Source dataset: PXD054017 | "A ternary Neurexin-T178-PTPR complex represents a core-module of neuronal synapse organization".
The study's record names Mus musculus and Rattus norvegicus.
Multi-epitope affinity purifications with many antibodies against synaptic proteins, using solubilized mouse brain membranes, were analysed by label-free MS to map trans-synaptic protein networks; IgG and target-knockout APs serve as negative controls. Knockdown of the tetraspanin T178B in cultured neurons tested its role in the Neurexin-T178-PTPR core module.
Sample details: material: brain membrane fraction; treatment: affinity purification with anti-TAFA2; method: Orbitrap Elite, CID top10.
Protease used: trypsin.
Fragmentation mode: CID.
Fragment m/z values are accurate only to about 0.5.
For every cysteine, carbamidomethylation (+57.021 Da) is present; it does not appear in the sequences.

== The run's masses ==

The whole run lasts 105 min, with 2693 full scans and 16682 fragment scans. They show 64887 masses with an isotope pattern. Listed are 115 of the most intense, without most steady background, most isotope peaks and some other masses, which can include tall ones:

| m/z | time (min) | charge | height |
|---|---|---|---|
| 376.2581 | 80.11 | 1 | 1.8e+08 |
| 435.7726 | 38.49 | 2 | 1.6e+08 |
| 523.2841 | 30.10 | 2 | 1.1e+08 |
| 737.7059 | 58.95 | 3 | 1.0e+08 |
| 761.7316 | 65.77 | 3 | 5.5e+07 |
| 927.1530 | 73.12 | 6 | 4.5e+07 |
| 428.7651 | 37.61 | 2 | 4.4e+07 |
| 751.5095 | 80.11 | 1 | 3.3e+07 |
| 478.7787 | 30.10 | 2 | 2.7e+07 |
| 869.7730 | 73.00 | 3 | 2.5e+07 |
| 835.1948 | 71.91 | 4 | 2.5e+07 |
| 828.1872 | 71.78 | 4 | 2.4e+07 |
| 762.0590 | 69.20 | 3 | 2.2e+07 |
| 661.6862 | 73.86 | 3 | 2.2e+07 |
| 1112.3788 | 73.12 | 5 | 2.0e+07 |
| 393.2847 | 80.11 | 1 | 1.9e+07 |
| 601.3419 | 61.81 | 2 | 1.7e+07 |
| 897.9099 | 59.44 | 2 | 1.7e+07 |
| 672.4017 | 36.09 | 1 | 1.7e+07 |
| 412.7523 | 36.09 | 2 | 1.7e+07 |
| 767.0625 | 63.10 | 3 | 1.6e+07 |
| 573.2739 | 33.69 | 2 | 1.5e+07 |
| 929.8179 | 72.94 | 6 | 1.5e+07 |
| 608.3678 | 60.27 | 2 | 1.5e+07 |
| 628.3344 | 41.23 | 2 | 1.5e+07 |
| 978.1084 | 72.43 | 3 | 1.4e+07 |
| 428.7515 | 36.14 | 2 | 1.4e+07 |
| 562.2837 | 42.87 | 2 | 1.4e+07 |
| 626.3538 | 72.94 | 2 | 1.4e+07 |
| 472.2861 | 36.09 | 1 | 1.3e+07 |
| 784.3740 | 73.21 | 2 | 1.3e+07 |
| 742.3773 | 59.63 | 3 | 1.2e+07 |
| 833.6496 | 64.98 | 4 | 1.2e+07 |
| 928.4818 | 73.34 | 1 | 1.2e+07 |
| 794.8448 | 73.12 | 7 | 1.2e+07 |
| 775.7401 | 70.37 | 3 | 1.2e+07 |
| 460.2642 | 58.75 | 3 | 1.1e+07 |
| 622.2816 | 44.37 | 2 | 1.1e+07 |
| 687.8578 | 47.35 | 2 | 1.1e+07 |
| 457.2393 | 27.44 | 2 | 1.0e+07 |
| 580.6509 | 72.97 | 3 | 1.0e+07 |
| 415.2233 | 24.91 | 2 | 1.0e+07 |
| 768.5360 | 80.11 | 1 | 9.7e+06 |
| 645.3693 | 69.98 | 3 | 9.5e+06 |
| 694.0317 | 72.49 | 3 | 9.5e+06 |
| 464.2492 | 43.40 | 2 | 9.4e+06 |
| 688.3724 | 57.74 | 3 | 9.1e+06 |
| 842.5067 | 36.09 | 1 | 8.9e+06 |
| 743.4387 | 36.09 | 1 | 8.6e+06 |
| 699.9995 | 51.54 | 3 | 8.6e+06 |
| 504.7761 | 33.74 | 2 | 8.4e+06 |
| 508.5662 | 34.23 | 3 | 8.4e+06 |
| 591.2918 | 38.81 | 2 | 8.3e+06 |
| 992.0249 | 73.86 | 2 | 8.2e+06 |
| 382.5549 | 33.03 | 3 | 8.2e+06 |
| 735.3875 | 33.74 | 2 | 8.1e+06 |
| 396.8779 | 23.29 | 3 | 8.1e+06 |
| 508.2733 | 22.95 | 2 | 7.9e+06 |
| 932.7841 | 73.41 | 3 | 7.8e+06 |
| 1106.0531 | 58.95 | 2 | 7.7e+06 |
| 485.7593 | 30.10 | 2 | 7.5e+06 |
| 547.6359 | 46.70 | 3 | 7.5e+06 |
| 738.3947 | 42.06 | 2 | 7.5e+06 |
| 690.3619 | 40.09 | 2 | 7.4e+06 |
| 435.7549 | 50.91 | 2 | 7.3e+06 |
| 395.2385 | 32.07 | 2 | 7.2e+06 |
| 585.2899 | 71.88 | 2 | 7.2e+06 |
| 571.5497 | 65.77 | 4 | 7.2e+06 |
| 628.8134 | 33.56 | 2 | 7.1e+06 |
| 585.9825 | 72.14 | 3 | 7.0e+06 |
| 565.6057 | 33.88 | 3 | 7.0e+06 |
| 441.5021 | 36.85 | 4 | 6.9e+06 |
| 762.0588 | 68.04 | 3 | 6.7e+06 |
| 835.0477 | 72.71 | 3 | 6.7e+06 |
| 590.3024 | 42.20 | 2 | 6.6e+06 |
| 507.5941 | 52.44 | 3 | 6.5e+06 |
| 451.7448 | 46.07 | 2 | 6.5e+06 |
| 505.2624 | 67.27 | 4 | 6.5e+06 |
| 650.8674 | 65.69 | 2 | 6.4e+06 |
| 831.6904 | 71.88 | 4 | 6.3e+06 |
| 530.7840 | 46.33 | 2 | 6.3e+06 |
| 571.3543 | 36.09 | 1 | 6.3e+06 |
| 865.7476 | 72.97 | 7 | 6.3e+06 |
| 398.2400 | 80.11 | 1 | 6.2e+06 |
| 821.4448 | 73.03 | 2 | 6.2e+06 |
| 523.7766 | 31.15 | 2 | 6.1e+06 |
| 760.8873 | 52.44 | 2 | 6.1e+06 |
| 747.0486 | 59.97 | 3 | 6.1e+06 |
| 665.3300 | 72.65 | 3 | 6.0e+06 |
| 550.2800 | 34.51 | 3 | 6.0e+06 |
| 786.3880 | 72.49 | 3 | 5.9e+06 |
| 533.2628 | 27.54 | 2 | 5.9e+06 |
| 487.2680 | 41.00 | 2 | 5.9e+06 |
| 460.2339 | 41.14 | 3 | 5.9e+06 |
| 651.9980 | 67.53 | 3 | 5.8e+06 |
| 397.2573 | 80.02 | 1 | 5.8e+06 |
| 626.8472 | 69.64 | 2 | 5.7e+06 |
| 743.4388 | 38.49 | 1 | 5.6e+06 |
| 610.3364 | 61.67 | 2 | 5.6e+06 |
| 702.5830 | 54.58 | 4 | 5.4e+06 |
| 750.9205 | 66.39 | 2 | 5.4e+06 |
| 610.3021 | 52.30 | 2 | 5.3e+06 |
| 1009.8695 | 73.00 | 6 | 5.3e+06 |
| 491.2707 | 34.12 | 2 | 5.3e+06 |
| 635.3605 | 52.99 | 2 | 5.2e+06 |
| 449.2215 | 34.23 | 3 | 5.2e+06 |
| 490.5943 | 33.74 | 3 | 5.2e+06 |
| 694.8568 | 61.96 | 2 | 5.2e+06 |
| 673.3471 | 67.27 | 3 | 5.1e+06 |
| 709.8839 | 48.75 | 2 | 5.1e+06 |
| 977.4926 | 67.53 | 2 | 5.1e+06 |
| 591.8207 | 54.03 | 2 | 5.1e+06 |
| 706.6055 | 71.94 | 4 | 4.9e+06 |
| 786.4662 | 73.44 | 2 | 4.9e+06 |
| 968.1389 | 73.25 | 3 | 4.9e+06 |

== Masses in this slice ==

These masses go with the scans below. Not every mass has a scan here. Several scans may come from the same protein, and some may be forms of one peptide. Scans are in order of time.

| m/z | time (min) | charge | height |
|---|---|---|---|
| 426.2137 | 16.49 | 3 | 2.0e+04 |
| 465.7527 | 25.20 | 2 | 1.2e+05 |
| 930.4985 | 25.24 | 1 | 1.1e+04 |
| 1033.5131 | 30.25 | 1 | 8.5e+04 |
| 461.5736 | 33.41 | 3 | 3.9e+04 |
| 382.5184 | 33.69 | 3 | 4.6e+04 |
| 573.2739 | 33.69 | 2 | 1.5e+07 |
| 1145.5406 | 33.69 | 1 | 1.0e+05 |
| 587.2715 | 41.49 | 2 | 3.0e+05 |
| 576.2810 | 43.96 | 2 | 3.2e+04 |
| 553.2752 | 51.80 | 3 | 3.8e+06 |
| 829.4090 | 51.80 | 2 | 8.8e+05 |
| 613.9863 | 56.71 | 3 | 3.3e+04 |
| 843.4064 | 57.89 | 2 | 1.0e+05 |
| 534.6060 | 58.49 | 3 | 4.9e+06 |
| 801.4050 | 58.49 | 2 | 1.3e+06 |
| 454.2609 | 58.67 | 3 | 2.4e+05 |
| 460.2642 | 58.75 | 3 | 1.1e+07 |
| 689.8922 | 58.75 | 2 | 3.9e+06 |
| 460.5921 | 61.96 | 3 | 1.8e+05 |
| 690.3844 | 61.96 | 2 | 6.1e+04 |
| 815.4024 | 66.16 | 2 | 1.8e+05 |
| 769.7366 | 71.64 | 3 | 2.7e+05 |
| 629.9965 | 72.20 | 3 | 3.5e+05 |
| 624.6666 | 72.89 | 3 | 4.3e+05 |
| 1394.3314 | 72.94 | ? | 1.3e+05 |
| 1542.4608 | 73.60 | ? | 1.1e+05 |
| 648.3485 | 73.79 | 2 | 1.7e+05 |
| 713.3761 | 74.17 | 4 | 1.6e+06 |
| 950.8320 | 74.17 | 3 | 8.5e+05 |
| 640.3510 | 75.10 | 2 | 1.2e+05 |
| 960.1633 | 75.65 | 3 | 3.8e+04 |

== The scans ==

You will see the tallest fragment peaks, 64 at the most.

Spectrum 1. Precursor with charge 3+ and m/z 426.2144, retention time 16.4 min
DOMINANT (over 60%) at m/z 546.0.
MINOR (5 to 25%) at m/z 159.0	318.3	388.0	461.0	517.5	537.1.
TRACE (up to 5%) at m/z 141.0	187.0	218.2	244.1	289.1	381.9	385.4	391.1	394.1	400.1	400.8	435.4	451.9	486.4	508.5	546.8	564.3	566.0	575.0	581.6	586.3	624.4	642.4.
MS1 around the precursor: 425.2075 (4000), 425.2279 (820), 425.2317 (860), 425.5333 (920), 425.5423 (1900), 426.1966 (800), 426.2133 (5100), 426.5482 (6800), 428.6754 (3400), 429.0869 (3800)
Matches: {"DAGIREAECKK": "99%"}
From: Flotillin-2 (Flot2, Q60634)
Peak labels:
* 435.4 = y3
* 318.3 = y5 2+
* 461.0 = y7 2+
* 517.5 = y8 2+
* 546.0 = y9 2+
* 581.6 = y10 2+
* 388.0 = y10 3+
* 187.0 = b2
* 159.0 = a2

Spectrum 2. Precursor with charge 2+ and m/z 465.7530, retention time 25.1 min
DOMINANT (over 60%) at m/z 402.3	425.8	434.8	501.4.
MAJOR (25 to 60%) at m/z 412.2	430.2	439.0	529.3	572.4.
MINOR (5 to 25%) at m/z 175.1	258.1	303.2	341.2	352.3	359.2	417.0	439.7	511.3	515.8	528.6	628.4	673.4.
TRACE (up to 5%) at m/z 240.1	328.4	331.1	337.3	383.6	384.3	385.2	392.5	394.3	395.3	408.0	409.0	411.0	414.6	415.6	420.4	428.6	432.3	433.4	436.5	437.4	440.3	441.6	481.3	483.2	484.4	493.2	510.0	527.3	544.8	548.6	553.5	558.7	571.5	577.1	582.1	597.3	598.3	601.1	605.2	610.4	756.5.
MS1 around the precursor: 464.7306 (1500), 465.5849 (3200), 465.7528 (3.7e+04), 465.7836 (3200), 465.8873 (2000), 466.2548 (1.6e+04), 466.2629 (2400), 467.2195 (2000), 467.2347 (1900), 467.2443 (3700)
Matches: {"[Formyl]-TQTAVVQR": "90%"}
From: Flotillin-2 (Flot2, Q60634)
Peak labels:
* 175.1 = y1
* 303.2 = y2
* 402.3 = y3
* 501.4 = y4
* 572.4 = y5
* 673.4 = y6
* 258.1 = b2
* 359.2 = b3
* 430.2 = b4
* 529.3 = b5
* 628.4 = b6
* 756.5 = b7
* 384.3 = y3-H2O
* 240.1 = b2-H2O
* 341.2 = b3-H2O
* 412.2 = b4-H2O
* 511.3 = b5-H2O
* 331.1 = a3

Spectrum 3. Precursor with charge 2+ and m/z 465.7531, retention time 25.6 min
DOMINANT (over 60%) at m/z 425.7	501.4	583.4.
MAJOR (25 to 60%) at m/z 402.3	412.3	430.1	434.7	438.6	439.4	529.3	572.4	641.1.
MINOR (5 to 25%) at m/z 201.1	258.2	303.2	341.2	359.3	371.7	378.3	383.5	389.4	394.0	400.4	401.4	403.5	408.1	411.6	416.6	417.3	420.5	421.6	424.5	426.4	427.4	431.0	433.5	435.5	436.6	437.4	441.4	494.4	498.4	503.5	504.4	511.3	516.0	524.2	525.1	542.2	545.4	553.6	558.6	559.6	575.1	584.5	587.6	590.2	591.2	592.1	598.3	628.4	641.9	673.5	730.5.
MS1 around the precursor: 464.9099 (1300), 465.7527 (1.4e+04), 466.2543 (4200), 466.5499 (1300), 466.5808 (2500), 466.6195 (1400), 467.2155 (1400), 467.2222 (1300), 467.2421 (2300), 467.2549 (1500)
Same precursor as scan 2. The peaks in common include that scan's b4, b5, b6, y2, y3, y4, y5 and y6.
Matches: {"[Formyl]-TQTAVVQR": "85%"}
From: Flotillin-2 (Flot2, Q60634)
Peak labels:
* 303.2 = y2
* 402.3 = y3
* 501.4 = y4
* 572.4 = y5
* 673.5 = y6
* 401.4 = y7 2+
* 258.2 = b2
* 359.3 = b3
* 430.1 = b4
* 529.3 = b5
* 628.4 = b6
* 341.2 = b3-H2O
* 412.3 = b4-H2O
* 511.3 = b5-H2O
* 431.0 = b4 isotope

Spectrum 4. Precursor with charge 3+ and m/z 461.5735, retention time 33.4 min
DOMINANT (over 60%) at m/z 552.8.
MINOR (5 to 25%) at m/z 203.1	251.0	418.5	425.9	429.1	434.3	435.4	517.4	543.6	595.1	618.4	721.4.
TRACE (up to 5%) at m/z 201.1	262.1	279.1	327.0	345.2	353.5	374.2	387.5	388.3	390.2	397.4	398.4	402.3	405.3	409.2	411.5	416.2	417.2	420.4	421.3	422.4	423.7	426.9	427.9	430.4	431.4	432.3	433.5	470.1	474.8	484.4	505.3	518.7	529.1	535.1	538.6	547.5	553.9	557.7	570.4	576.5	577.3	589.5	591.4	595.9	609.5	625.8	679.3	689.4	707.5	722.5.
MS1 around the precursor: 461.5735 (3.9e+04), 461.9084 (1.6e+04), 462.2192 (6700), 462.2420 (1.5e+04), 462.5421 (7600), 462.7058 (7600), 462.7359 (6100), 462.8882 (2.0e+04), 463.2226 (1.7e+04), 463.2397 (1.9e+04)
Matches: {"FMADTKIADSKR": "99%"}
From: Flotillin-2 (Flot2, Q60634)
Peak labels:
* 390.2 = y3
* 505.3 = y4
* 689.4 = y6
* 552.8 = y10 2+
* 618.4 = y11 2+
* 279.1 = b2
* 251.0 = a2

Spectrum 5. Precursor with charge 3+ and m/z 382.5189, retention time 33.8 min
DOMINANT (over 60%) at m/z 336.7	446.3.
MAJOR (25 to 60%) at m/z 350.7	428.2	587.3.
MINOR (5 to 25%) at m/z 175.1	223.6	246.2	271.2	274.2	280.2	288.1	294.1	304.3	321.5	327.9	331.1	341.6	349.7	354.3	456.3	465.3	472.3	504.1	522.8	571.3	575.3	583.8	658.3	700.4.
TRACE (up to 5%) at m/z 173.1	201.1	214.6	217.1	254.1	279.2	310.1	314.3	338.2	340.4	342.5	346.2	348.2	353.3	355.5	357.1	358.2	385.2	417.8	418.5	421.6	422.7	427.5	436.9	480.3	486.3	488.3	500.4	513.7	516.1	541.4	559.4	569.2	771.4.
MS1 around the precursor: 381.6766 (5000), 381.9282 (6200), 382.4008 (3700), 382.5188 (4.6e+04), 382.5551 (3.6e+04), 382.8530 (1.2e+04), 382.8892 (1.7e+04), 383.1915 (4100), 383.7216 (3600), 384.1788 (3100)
Matches: {"DADIGVAEAER": "90%"}
From: Flotillin-2 (Flot2, Q60634)
Peak labels:
* 175.1 = y1
* 504.1 = y4
* 575.3 = y5
* 288.1 = y5 2+
* 480.3 = y9 2+
* 472.3 = b5
* 571.3 = b6
* 771.4 = b8

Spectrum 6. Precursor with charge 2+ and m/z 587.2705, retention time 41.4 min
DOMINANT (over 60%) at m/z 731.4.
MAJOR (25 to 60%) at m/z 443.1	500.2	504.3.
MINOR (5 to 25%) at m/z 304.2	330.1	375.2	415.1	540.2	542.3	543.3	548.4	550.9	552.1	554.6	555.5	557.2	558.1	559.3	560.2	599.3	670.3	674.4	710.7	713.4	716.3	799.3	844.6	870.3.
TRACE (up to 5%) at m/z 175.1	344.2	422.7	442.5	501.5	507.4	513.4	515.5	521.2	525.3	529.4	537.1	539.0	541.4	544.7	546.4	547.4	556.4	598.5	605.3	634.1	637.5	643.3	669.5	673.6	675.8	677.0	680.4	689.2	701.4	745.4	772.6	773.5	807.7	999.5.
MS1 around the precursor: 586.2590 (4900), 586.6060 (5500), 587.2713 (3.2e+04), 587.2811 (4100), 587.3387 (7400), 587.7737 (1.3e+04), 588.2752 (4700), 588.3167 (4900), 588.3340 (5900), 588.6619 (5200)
Against scan 5, this peptide measures about 27.99 Da heavier. Shared peaks include that scan's y1 and y4. Shifted by that mass: scan 5's b5 to 500.2, b6 to 599.3, b8 to 799.3.
Matches: {"[Formyl]-DADIGVAEAER": "90%"}
From: Flotillin-2 (Flot2, Q60634)
Peak labels:
* 175.1 = y1
* 304.2 = y2
* 375.2 = y3
* 504.3 = y4
* 674.4 = y6
* 731.4 = y7
* 422.7 = y8 2+
* 330.1 = b3
* 443.1 = b4
* 500.2 = b5
* 599.3 = b6
* 670.3 = b7
* 799.3 = b8
* 870.3 = b9
* 999.5 = b10
* 557.2 = y5-H2O
* 713.4 = y7-H2O
* 415.1 = a4

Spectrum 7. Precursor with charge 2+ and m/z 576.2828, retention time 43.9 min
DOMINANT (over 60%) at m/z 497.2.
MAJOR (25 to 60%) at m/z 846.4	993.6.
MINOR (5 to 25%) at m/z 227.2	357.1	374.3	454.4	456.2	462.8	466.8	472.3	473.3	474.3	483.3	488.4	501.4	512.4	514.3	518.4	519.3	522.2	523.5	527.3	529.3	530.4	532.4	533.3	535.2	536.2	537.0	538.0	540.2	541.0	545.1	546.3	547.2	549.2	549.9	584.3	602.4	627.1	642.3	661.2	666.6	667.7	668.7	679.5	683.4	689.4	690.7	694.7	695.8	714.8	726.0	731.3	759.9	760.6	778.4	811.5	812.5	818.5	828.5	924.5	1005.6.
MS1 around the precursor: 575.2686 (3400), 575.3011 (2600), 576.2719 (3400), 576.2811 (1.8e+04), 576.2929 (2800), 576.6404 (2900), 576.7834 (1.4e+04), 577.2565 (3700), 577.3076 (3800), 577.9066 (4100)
Matches: {"SAFS[Formyl]EEVNIK": "90%"}
From: Flotillin-2 (Flot2, Q60634)
Peak labels:
* 374.3 = y3
* 473.3 = y4
* 602.4 = y5
* 731.3 = y6
* 846.4 = y7
* 993.6 = y8
* 497.2 = y8 2+
* 778.4 = b7
* 1005.6 = b9
* 584.3 = y5-H2O
* 828.5 = y7-H2O
* 661.2 = b6-H2O
* 522.2 = a5

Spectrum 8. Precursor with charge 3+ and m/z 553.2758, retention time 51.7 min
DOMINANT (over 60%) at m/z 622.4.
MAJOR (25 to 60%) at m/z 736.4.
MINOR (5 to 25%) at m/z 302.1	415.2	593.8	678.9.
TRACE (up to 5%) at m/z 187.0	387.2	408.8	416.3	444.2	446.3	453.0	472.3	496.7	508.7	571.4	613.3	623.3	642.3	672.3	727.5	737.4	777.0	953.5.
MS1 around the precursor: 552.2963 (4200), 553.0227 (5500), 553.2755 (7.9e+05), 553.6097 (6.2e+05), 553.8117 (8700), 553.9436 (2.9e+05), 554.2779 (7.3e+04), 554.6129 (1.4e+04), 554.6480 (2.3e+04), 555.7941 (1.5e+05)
Relative to scan 5, the neutral mass is about 512.27 Da heavier. Shared peaks include scan 5's b5 and b6. Shifted by that mass, divided by the ion's charge: scan 5's y9 2+ to 736.4 (y14 2+ here).
Matches: {"DADIGVAEAERDAGIR": "99%"}
From: Flotillin-2 (Flot2, Q60634)
Peak labels:
* 508.7 = y9 2+
* 593.8 = y11 2+
* 678.9 = y13 2+
* 736.4 = y14 2+
* 187.0 = b2
* 302.1 = b3
* 415.2 = b4
* 472.3 = b5
* 571.4 = b6
* 387.2 = a4

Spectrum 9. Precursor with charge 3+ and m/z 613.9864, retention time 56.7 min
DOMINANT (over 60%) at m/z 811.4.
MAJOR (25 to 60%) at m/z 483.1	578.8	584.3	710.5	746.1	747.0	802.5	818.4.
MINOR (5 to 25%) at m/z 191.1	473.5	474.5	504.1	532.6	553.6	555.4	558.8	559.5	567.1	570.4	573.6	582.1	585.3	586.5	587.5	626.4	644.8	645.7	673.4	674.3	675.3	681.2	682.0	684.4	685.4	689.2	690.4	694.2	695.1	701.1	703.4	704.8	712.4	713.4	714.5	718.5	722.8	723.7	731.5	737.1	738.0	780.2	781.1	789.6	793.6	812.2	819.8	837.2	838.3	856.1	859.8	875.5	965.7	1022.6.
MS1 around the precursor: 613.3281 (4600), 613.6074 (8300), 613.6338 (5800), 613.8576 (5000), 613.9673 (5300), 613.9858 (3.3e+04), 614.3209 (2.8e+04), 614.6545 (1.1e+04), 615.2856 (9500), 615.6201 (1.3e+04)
Matches: {"AFELQKSAFSEEVNIK": "99%"}
From: Flotillin-2 (Flot2, Q60634)
Peak labels:
* 473.5 = y4
* 731.5 = y6
* 818.4 = y7
* 965.7 = y8
* 483.1 = y8 2+
* 626.4 = y11 2+
* 690.4 = y12 2+
* 747.0 = y13 2+
* 811.4 = y14 2+
* 875.5 = b8
* 1022.6 = b9
* 555.4 = b10 2+
* 684.4 = b12 2+
* 802.5 = y14-H2O 2+

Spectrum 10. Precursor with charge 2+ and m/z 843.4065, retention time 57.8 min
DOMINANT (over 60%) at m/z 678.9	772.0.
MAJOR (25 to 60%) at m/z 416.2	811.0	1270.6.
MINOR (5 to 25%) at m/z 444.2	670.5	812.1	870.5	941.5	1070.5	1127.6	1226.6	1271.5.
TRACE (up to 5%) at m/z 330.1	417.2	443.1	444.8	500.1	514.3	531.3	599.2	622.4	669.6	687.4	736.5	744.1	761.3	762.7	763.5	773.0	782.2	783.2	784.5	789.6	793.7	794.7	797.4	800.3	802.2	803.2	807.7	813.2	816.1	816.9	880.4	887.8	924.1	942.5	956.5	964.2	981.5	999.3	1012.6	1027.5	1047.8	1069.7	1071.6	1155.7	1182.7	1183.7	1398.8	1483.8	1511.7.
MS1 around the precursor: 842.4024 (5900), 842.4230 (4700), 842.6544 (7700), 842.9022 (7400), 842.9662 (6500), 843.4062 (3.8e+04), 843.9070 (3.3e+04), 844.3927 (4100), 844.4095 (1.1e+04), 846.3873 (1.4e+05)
Compared with scan 8, this peptide measures about 27.99 Da heavier. The peaks in common include scan 8's y13 2+ and y14 2+. Moved by the same mass: that scan's b3 to 330.1, b4 to 443.1, b5 to 500.1, b6 to 599.2.
Matches: {"[Formyl]-DADIGVAEAERDAGIR": "85%"}
From: Flotillin-2 (Flot2, Q60634)
Peak labels:
* 416.2 = y4
* 531.3 = y5
* 687.4 = y6
* 622.4 = y12 2+
* 678.9 = y13 2+
* 736.5 = y14 2+
* 772.0 = y15 2+
* 330.1 = b3
* 443.1 = b4
* 500.1 = b5
* 599.2 = b6
* 1155.7 = b11
* 1270.6 = b12
* 1511.7 = b15
* 514.3 = y5-NH3
* 1070.5 = y10-NH3
* 1226.6 = y12-NH3
* 981.5 = b10-H2O
* 1127.6 = a11
* 417.2 = y4 isotope
* 1071.6 = y10-NH3 isotope
* 1271.5 = b12 isotope

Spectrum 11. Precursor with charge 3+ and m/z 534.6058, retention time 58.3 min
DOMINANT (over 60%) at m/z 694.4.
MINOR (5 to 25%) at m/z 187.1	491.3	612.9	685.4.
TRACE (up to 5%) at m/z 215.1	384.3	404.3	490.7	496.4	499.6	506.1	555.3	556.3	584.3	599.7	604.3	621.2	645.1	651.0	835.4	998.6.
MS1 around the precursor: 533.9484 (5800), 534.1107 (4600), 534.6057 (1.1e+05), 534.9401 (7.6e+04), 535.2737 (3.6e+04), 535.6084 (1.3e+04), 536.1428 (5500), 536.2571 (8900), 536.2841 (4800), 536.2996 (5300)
Matches: {"DVYDKVDYLSSLGK": "99%"}
From: Flotillin-2 (Flot2, Q60634)
Peak labels:
* 612.9 = y11 2+
* 694.4 = y12 2+
* 215.1 = b2
* 835.4 = b7
* 685.4 = y12-H2O 2+

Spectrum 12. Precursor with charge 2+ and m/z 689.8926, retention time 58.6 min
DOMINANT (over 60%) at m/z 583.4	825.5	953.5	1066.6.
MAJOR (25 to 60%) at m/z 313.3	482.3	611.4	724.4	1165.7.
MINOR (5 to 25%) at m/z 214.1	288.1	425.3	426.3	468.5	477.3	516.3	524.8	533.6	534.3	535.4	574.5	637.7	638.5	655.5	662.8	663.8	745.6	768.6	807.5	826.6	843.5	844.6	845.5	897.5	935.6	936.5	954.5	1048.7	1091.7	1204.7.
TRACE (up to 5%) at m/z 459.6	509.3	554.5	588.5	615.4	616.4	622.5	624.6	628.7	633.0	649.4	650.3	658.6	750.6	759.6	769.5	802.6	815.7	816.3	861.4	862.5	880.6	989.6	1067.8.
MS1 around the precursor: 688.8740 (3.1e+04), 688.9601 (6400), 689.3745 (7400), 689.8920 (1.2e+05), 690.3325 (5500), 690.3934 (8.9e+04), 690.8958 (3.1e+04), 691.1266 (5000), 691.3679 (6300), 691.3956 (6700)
Matches: {"NVVLQTLEGHLR": "99%"}
From: Flotillin-2 (Flot2, Q60634)
Peak labels:
* 288.1 = y2
* 425.3 = y3
* 482.3 = y4
* 611.4 = y5
* 724.4 = y6
* 825.5 = y7
* 953.5 = y8
* 477.3 = y8 2+
* 1066.6 = y9
* 533.6 = y9 2+
* 1165.7 = y10
* 583.4 = y10 2+
* 633.0 = y11 2+
* 214.1 = b2
* 313.3 = b3
* 426.3 = b4
* 554.5 = b5
* 655.5 = b6
* 768.6 = b7
* 897.5 = b8
* 1091.7 = b10
* 1204.7 = b11
* 807.5 = y7-H2O
* 935.6 = y8-H2O
* 468.5 = y8-H2O 2+
* 1048.7 = y9-H2O
* 524.8 = y9-H2O 2+
* 574.5 = y10-H2O 2+
* 750.6 = b7-H2O
* 880.6 = b8-NH3
* 826.6 = y7 isotope
* 1067.8 = y9 isotope

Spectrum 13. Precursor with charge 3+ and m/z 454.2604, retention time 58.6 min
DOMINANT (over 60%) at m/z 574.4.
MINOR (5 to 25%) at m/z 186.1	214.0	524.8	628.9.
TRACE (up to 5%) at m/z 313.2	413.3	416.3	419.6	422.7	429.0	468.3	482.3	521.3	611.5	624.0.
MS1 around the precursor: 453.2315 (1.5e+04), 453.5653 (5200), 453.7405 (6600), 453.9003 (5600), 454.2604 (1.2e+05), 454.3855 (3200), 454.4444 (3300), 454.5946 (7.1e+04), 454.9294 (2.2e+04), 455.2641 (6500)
Matches: no peptide assigned

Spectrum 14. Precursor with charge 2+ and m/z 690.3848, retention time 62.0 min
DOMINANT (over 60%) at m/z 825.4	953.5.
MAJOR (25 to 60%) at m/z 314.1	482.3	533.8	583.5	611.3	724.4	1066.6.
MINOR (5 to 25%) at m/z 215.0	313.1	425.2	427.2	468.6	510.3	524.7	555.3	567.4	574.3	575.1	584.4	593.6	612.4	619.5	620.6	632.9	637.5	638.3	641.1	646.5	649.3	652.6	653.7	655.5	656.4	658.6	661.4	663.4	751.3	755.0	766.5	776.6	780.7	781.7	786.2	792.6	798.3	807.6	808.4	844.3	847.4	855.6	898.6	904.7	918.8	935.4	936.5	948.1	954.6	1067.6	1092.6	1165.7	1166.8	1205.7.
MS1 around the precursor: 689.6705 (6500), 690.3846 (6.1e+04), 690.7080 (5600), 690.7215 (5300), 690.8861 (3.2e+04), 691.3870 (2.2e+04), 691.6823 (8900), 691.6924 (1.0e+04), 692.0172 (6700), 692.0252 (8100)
Relative to scan 12, this peptide measures about 0.98 Da heavier. Recurring here: that scan's y6, y7, y8, y9, y9 2+, y10, y10 2+ and y11 2+.
Matches: {"N[Deamidated]VVLQTLEGHLR": "99%"}
From: Flotillin-2 (Flot2, Q60634)
Peak labels:
* 425.2 = y3
* 482.3 = y4
* 611.3 = y5
* 724.4 = y6
* 825.4 = y7
* 953.5 = y8
* 1066.6 = y9
* 533.8 = y9 2+
* 1165.7 = y10
* 583.5 = y10 2+
* 632.9 = y11 2+
* 215.0 = b2
* 314.1 = b3
* 427.2 = b4
* 555.3 = b5
* 656.4 = b6
* 898.6 = b8
* 1092.6 = b10
* 1205.7 = b11
* 807.6 = y7-H2O
* 808.4 = y7-NH3
* 612.4 = y5 isotope
* 954.6 = y8 isotope
* 1067.6 = y9 isotope

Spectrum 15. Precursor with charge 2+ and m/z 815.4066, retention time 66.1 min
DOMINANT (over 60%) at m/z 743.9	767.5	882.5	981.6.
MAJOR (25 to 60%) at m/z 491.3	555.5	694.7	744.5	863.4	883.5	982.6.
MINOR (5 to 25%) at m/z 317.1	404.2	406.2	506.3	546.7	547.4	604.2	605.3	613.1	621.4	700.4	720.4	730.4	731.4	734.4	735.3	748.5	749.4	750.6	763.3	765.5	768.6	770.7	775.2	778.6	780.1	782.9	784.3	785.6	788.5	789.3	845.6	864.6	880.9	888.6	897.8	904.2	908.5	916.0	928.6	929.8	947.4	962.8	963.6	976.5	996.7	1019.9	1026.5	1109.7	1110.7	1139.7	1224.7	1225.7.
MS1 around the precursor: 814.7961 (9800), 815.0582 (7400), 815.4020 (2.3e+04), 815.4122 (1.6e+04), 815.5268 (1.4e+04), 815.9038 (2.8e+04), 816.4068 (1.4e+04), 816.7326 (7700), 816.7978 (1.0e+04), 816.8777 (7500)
Against scan 11, this peptide measures about 28.00 Da heavier. Shared peaks include that scan's y11 2+ and y12 2+. Moved by the same mass: scan 11's b7 to 863.4.
Matches: {"[Formyl]-DVYDKVDYLSSLGK": "85%"}
From: Flotillin-2 (Flot2, Q60634)
Peak labels:
* 317.1 = y3
* 404.2 = y4
* 491.3 = y5
* 767.5 = y7
* 882.5 = y8
* 981.6 = y9
* 1109.7 = y10
* 555.5 = y10 2+
* 1224.7 = y11
* 613.1 = y11 2+
* 694.7 = y12 2+
* 743.9 = y13 2+
* 406.2 = b3
* 748.5 = b6
* 863.4 = b7
* 1026.5 = b8
* 730.4 = b6-H2O
* 621.4 = a5
* 720.4 = a6
* 768.6 = y7 isotope
* 864.6 = b7 isotope
* 883.5 = y8 isotope
* 982.6 = y9 isotope
* 1110.7 = y10 isotope
* 1225.7 = y11 isotope

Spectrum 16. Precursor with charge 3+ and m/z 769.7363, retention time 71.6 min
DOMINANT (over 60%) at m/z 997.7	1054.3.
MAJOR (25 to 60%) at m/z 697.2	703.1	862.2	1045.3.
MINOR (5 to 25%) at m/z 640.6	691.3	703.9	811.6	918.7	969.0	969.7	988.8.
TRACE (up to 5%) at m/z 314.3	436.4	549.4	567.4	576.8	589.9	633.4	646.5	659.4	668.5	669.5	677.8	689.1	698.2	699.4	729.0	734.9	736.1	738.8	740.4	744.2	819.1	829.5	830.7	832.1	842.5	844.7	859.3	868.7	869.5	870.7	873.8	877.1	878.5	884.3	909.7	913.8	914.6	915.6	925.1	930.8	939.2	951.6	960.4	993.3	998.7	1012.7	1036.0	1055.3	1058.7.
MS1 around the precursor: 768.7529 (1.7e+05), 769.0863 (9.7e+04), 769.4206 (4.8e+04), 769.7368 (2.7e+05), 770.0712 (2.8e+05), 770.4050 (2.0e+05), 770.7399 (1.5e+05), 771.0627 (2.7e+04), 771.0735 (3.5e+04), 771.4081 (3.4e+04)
Matches: {"SILGTLTVEQIYQDRD[Dehydrated]QFAK": "60%", "SILGTLTVEQIYQD[Dehydrated]RDQFAK": "25%"}
Too few site-determining ions to place the modification firmly.
From: Flotillin-2 (Flot2, Q60634)
Peak labels (best match):
* 576.8 = y9 2+
* 633.4 = y10 2+
* 697.2 = y11 2+
* 811.6 = y13 2+
* 862.2 = y14 2+
* 918.7 = y15 2+
* 969.0 = y16 2+
* 997.7 = y17 2+
* 1054.3 = y18 2+
* 703.1 = y18 3+
* 314.3 = b3
* 914.6 = b9
* 640.6 = y16-H2O 3+
* 567.4 = b6-H2O
* 988.8 = y17-H2O 2+ or y17-NH3 2+
* 1045.3 = b18 2+ or y18-H2O 2+

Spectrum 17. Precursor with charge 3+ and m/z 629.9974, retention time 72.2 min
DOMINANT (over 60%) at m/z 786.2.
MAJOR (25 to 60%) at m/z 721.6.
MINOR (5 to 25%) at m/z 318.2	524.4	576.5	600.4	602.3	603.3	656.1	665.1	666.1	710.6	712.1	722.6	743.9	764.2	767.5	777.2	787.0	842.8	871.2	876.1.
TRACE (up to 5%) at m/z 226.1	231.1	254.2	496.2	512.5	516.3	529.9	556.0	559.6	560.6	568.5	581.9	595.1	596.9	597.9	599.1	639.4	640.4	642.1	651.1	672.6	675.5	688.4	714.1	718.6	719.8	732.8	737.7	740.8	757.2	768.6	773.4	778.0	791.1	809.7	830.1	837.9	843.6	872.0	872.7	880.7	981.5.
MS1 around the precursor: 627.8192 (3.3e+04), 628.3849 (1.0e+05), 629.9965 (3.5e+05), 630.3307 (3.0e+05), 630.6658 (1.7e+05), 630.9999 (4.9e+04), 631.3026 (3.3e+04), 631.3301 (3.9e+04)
Matches: {"M[Oxidation]GIEILSFTIKDVYDK": "99%"}
From: Flotillin-2 (Flot2, Q60634)
Peak labels:
* 639.4 = y5
* 767.5 = y6
* 880.7 = y7
* 981.5 = y8
* 665.1 = y11 2+
* 721.6 = y12 2+
* 786.2 = y13 2+
* 842.8 = y14 2+
* 871.2 = y15 2+
* 318.2 = b3
* 777.2 = y13-H2O 2+
* 640.4 = y5 isotope
* 768.6 = y6 isotope

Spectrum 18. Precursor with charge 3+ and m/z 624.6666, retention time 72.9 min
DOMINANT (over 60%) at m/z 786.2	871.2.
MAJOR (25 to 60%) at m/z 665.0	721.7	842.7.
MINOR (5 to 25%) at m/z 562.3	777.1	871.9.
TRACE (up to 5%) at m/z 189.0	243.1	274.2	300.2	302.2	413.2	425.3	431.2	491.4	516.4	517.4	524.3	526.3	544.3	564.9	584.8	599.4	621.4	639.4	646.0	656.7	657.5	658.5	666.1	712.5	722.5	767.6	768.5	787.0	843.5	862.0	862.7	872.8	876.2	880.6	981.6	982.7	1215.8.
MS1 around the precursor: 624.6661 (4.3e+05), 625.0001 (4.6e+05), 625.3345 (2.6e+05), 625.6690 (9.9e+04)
Compared with scan 17, the neutral mass is about 15.99 Da lighter. The peaks in common include scan 17's y8, y11 2+, y12 2+, y13 2+, y14 2+ and y15 2+. Shifted by that mass: scan 17's b3 to 302.2.
Matches: {"MGIEILSFTIKDVYDK": "99%"}
From: Flotillin-2 (Flot2, Q60634)
Peak labels:
* 524.3 = y4
* 981.6 = y8
* 564.9 = y9 2+
* 665.0 = y11 2+
* 721.7 = y12 2+
* 786.2 = y13 2+
* 842.7 = y14 2+
* 562.3 = y14 3+
* 871.2 = y15 2+
* 302.2 = b3
* 431.2 = b4
* 544.3 = b5
* 712.5 = y12-H2O 2+
* 777.1 = y13-H2O 2+
* 862.0 = y15-H2O 2+
* 413.2 = b4-H2O
* 516.4 = a5

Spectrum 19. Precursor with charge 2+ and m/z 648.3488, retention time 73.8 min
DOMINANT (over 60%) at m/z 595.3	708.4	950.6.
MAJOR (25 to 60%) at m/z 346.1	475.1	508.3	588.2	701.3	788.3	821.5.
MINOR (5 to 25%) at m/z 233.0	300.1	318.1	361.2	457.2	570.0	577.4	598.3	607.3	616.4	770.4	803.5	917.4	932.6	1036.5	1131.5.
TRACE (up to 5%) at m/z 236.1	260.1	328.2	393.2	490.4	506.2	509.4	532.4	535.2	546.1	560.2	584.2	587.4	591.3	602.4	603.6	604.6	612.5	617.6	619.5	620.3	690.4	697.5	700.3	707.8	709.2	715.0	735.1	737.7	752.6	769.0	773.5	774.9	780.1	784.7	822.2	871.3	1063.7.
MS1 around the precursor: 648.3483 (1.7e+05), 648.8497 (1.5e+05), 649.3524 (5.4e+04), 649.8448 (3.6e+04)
Matches: {"[Formyl]-M[Oxidation]GIEILSFTIK": "90%"}
From: Flotillin-2 (Flot2, Q60634)
Peak labels:
* 260.1 = y2
* 361.2 = y3
* 508.3 = y4
* 595.3 = y5
* 708.4 = y6
* 821.5 = y7
* 950.6 = y8
* 1063.7 = y9
* 532.4 = y9 2+
* 233.0 = b2
* 346.1 = b3
* 475.1 = b4
* 588.2 = b5
* 701.3 = b6
* 788.3 = b7
* 1036.5 = b9
* 690.4 = y6-H2O
* 803.5 = y7-H2O
* 328.2 = b3-H2O
* 457.2 = b4-H2O
* 770.4 = b7-H2O
* 917.4 = b8-H2O
* 1131.5 = b10-H2O
* 318.1 = a3
* 509.4 = y4 isotope

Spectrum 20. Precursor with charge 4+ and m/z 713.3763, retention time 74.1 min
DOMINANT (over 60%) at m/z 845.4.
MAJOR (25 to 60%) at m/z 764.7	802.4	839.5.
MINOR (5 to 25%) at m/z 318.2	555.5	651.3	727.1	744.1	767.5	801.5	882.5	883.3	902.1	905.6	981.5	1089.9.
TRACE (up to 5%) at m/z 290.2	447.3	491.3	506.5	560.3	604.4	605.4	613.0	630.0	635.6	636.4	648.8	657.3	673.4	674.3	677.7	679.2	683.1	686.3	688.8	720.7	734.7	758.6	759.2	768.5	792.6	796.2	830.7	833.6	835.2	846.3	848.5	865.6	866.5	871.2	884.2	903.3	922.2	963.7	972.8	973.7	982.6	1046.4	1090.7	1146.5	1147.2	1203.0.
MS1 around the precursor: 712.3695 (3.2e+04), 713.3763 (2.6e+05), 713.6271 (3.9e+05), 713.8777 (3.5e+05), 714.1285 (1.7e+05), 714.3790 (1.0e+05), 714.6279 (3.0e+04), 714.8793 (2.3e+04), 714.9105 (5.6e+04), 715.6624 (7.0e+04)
Against scan 15, this peptide measures about 1220.68 Da heavier. Shared peaks include that scan's y5, y7, y8 and y9.
Matches: {"M[Oxidation]GIEILSFTIKDVYDKVDYLSSLGK": "99%"}
From: Flotillin-2 (Flot2, Q60634)
Peak labels:
* 491.3 = y5
* 604.4 = y6
* 767.5 = y7
* 882.5 = y8
* 981.5 = y9
* 801.5 = y14 2+
* 922.2 = y16 2+
* 1089.9 = y19 2+
* 727.1 = y19 3+
* 764.7 = y20 3+
* 802.4 = y21 3+
* 318.2 = b3
* 447.3 = b4
* 560.3 = b5
* 673.4 = b6
* 290.2 = a3
* 845.4 = y22 3+ or b22 3+
* 902.1 = y24 3+ or b24 3+
* 605.4 = y6 isotope
* 768.5 = y7 isotope
* 982.6 = y9 isotope

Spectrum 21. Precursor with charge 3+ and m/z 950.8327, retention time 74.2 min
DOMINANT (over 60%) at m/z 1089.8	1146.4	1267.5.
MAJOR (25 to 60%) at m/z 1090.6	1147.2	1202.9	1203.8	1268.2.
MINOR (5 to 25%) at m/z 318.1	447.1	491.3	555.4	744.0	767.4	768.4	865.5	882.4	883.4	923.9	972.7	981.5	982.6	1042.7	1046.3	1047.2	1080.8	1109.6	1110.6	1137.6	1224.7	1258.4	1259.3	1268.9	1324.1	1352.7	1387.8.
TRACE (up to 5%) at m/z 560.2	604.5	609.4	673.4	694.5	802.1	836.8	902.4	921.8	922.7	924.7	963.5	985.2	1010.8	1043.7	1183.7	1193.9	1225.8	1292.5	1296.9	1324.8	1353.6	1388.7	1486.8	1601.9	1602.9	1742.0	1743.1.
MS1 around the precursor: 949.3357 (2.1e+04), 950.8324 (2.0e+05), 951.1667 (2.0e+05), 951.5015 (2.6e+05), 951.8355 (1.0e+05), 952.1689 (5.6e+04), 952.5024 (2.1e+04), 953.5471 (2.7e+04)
Same neutral mass as scan 20, in a different charge state and at about the same time. Recurring here: scan 20's b5, b6, y5, y6, y7, y8, y9 and y19 2+.
Matches: {"M[Oxidation]GIEILSFTIKDVYDKVDYLSSLGK": "99%"}
From: Flotillin-2 (Flot2, Q60634)
Peak labels:
* 491.3 = y5
* 604.5 = y6
* 767.4 = y7
* 882.4 = y8
* 981.5 = y9
* 1109.6 = y10
* 555.4 = y10 2+
* 1224.7 = y11
* 1387.8 = y12
* 694.5 = y12 2+
* 1486.8 = y13
* 744.0 = y13 2+
* 1601.9 = y14
* 865.5 = y15 2+
* 972.7 = y17 2+
* 1046.3 = y18 2+
* 1089.8 = y19 2+
* 1146.4 = y20 2+
* 1202.9 = y21 2+
* 318.1 = b3
* 447.1 = b4
* 560.2 = b5
* 673.4 = b6
* 985.2 = b17 2+
* 1042.7 = b18 2+
* 1267.5 = y22 2+ or b22 2+
* 1324.1 = b23 2+ or y23 2+
* 1352.7 = b24 2+ or y24 2+
* 768.4 = y7 isotope
* 883.4 = y8 isotope
* 982.6 = y9 isotope
* 1110.6 = y10 isotope
* 1225.8 = y11 isotope
* 1388.7 = y12 isotope
* 1602.9 = y14 isotope

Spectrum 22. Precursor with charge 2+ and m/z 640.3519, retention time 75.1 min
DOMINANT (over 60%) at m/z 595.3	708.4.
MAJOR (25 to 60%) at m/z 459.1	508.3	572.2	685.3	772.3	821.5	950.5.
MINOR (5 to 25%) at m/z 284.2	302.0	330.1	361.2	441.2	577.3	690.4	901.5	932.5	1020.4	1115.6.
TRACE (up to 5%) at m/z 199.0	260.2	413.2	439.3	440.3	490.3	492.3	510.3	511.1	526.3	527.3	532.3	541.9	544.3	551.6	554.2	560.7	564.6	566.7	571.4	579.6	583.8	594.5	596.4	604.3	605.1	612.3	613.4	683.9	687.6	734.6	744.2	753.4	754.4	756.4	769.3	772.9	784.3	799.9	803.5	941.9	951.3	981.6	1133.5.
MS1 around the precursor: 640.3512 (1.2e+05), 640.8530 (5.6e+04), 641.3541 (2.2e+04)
Relative to scan 19, this peptide measures about 15.99 Da lighter. Shared peaks include scan 19's y2, y3, y4, y5, y6, y7 and y8. Shifted by that mass: scan 19's b3 to 330.1, b4 to 459.1, b5 to 572.2, b6 to 685.3, b7 to 772.3.
Matches: {"[Formyl]-MGIEILSFTIK": "90%"}
From: Flotillin-2 (Flot2, Q60634)
Peak labels:
* 260.2 = y2
* 361.2 = y3
* 508.3 = y4
* 595.3 = y5
* 708.4 = y6
* 821.5 = y7
* 950.5 = y8
* 330.1 = b3
* 459.1 = b4
* 572.2 = b5
* 685.3 = b6
* 772.3 = b7
* 1020.4 = b9
* 1133.5 = b10
* 490.3 = y4-H2O
* 577.3 = y5-H2O
* 690.4 = y6-H2O
* 803.5 = y7-H2O
* 932.5 = y8-H2O
* 441.2 = b4-H2O
* 554.2 = b5-H2O
* 754.4 = b7-H2O
* 901.5 = b8-H2O
* 1115.6 = b10-H2O
* 302.0 = a3
* 544.3 = a5
* 596.4 = y5 isotope

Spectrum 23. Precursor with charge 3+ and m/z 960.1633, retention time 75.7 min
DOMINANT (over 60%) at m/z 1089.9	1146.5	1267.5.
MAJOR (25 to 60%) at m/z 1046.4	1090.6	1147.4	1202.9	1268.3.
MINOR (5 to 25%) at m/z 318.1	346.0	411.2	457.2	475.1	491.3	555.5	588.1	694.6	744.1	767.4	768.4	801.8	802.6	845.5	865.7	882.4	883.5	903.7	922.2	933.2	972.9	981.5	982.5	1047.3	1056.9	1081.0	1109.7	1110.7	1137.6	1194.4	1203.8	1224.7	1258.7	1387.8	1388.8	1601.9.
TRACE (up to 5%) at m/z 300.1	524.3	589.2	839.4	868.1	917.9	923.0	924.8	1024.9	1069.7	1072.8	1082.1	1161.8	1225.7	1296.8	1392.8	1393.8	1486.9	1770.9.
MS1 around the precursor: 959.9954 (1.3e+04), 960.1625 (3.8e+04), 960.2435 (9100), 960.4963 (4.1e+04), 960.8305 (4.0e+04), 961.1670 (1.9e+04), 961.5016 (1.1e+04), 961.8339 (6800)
Compared with scan 21, this peptide measures about 27.99 Da heavier. Shared peaks include that scan's y13 2+, y14, y15 2+, y17 2+, y18 2+, y19 2+, y20 2+ and y21 2+. Moved by the same mass, divided by the ion's charge: scan 21's b3 to 346.0, b4 to 475.1, b5 to 588.1, b18 2+ to 1056.9.
Matches: {"[Formyl]-M[Oxidation]GIEILSFTIKDVYDKVDYLSSLGK": "75%"}
From: Flotillin-2 (Flot2, Q60634), if the peptide is right
Peak labels:
* 767.4 = y7
* 882.4 = y8
* 981.5 = y9
* 1109.7 = y10
* 555.5 = y10 2+
* 1224.7 = y11
* 1387.8 = y12
* 694.6 = y12 2+
* 1486.9 = y13
* 744.1 = y13 2+
* 1601.9 = y14
* 865.7 = y15 2+
* 922.2 = y16 2+
* 972.9 = y17 2+
* 1046.4 = y18 2+
* 1089.9 = y19 2+
* 1146.5 = y20 2+
* 1202.9 = y21 2+
* 1267.5 = y22 2+
* 845.5 = y22 3+
* 346.0 = b3
* 475.1 = b4
* 588.1 = b5
* 1392.8 = b12
* 1056.9 = b18 2+
* 300.1 = y3-NH3
* 318.1 = a3
* 1081.0 = y19-H2O 2+ or y19-NH3 2+
* 589.2 = b5 isotope
* 768.4 = y7 isotope
* 883.5 = y8 isotope
* 982.5 = y9 isotope
* 1110.7 = y10 isotope
* 1225.7 = y11 isotope
* 1388.8 = y12 isotope
* 1393.8 = b12 isotope

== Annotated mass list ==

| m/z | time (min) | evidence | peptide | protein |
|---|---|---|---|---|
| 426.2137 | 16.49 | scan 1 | DAGIREAECKK | Flot2 |
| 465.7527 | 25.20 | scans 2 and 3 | [Formyl]-TQTAVVQR | Flot2 |
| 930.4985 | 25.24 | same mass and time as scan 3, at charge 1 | [Formyl]-TQTAVVQR | Flot2 |
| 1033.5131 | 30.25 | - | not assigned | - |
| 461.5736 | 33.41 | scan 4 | FMADTKIADSKR | Flot2 |
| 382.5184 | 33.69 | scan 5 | DADIGVAEAER | Flot2 |
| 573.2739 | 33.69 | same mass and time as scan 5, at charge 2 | DADIGVAEAER | Flot2 |
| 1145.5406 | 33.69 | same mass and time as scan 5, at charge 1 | DADIGVAEAER | Flot2 |
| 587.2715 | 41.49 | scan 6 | [Formyl]-DADIGVAEAER | Flot2 |
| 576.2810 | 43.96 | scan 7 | SAFS[Formyl]EEVNIK | Flot2 |
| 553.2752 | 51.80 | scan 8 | DADIGVAEAERDAGIR | Flot2 |
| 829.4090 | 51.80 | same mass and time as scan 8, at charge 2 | DADIGVAEAERDAGIR | Flot2 |
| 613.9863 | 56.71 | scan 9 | AFELQKSAFSEEVNIK | Flot2 |
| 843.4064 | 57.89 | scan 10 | [Formyl]-DADIGVAEAERDAGIR | Flot2 |
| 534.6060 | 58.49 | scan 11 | DVYDKVDYLSSLGK | Flot2 |
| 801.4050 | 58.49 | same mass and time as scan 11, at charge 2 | DVYDKVDYLSSLGK | Flot2 |
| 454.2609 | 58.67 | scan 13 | not assigned | - |
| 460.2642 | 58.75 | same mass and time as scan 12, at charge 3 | NVVLQTLEGHLR | Flot2 |
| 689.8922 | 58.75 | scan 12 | NVVLQTLEGHLR | Flot2 |
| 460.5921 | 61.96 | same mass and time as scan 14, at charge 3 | N[Deamidated]VVLQTLEGHLR | Flot2 |
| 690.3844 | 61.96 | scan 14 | N[Deamidated]VVLQTLEGHLR | Flot2 |
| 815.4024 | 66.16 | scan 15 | [Formyl]-DVYDKVDYLSSLGK | Flot2 |
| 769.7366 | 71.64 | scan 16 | SILGTLTVEQIYQDRD[Dehydrated]QFAK (site uncertain) | Flot2 |
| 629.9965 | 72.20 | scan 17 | M[Oxidation]GIEILSFTIKDVYDK | Flot2 |
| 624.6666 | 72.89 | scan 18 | MGIEILSFTIKDVYDK | Flot2 |
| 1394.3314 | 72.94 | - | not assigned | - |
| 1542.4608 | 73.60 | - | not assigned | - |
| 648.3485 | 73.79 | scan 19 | [Formyl]-M[Oxidation]GIEILSFTIK | Flot2 |
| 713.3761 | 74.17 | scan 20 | M[Oxidation]GIEILSFTIKDVYDKVDYLSSLGK | Flot2 |
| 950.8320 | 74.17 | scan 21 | M[Oxidation]GIEILSFTIKDVYDKVDYLSSLGK | Flot2 |
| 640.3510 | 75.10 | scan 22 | [Formyl]-MGIEILSFTIK | Flot2 |
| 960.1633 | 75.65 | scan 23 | [Formyl]-M[Oxidation]GIEILSFTIKDVYDKVDYLSSLGK (uncertain) | Flot2, if the peptide is right |

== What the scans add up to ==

- Scans 1, 2, 3, 4, 5, 6, 7, 8, 9, 10, 11, 12, 14, 15, 16, 17, 18, 19, 20, 21 and 22: 13 peptides of Flotillin-2 (Flot2, Q60634). These scans cover residues 101-132, 145-199 and 206-233 of its 428 residues. Scan 23 may belong here too.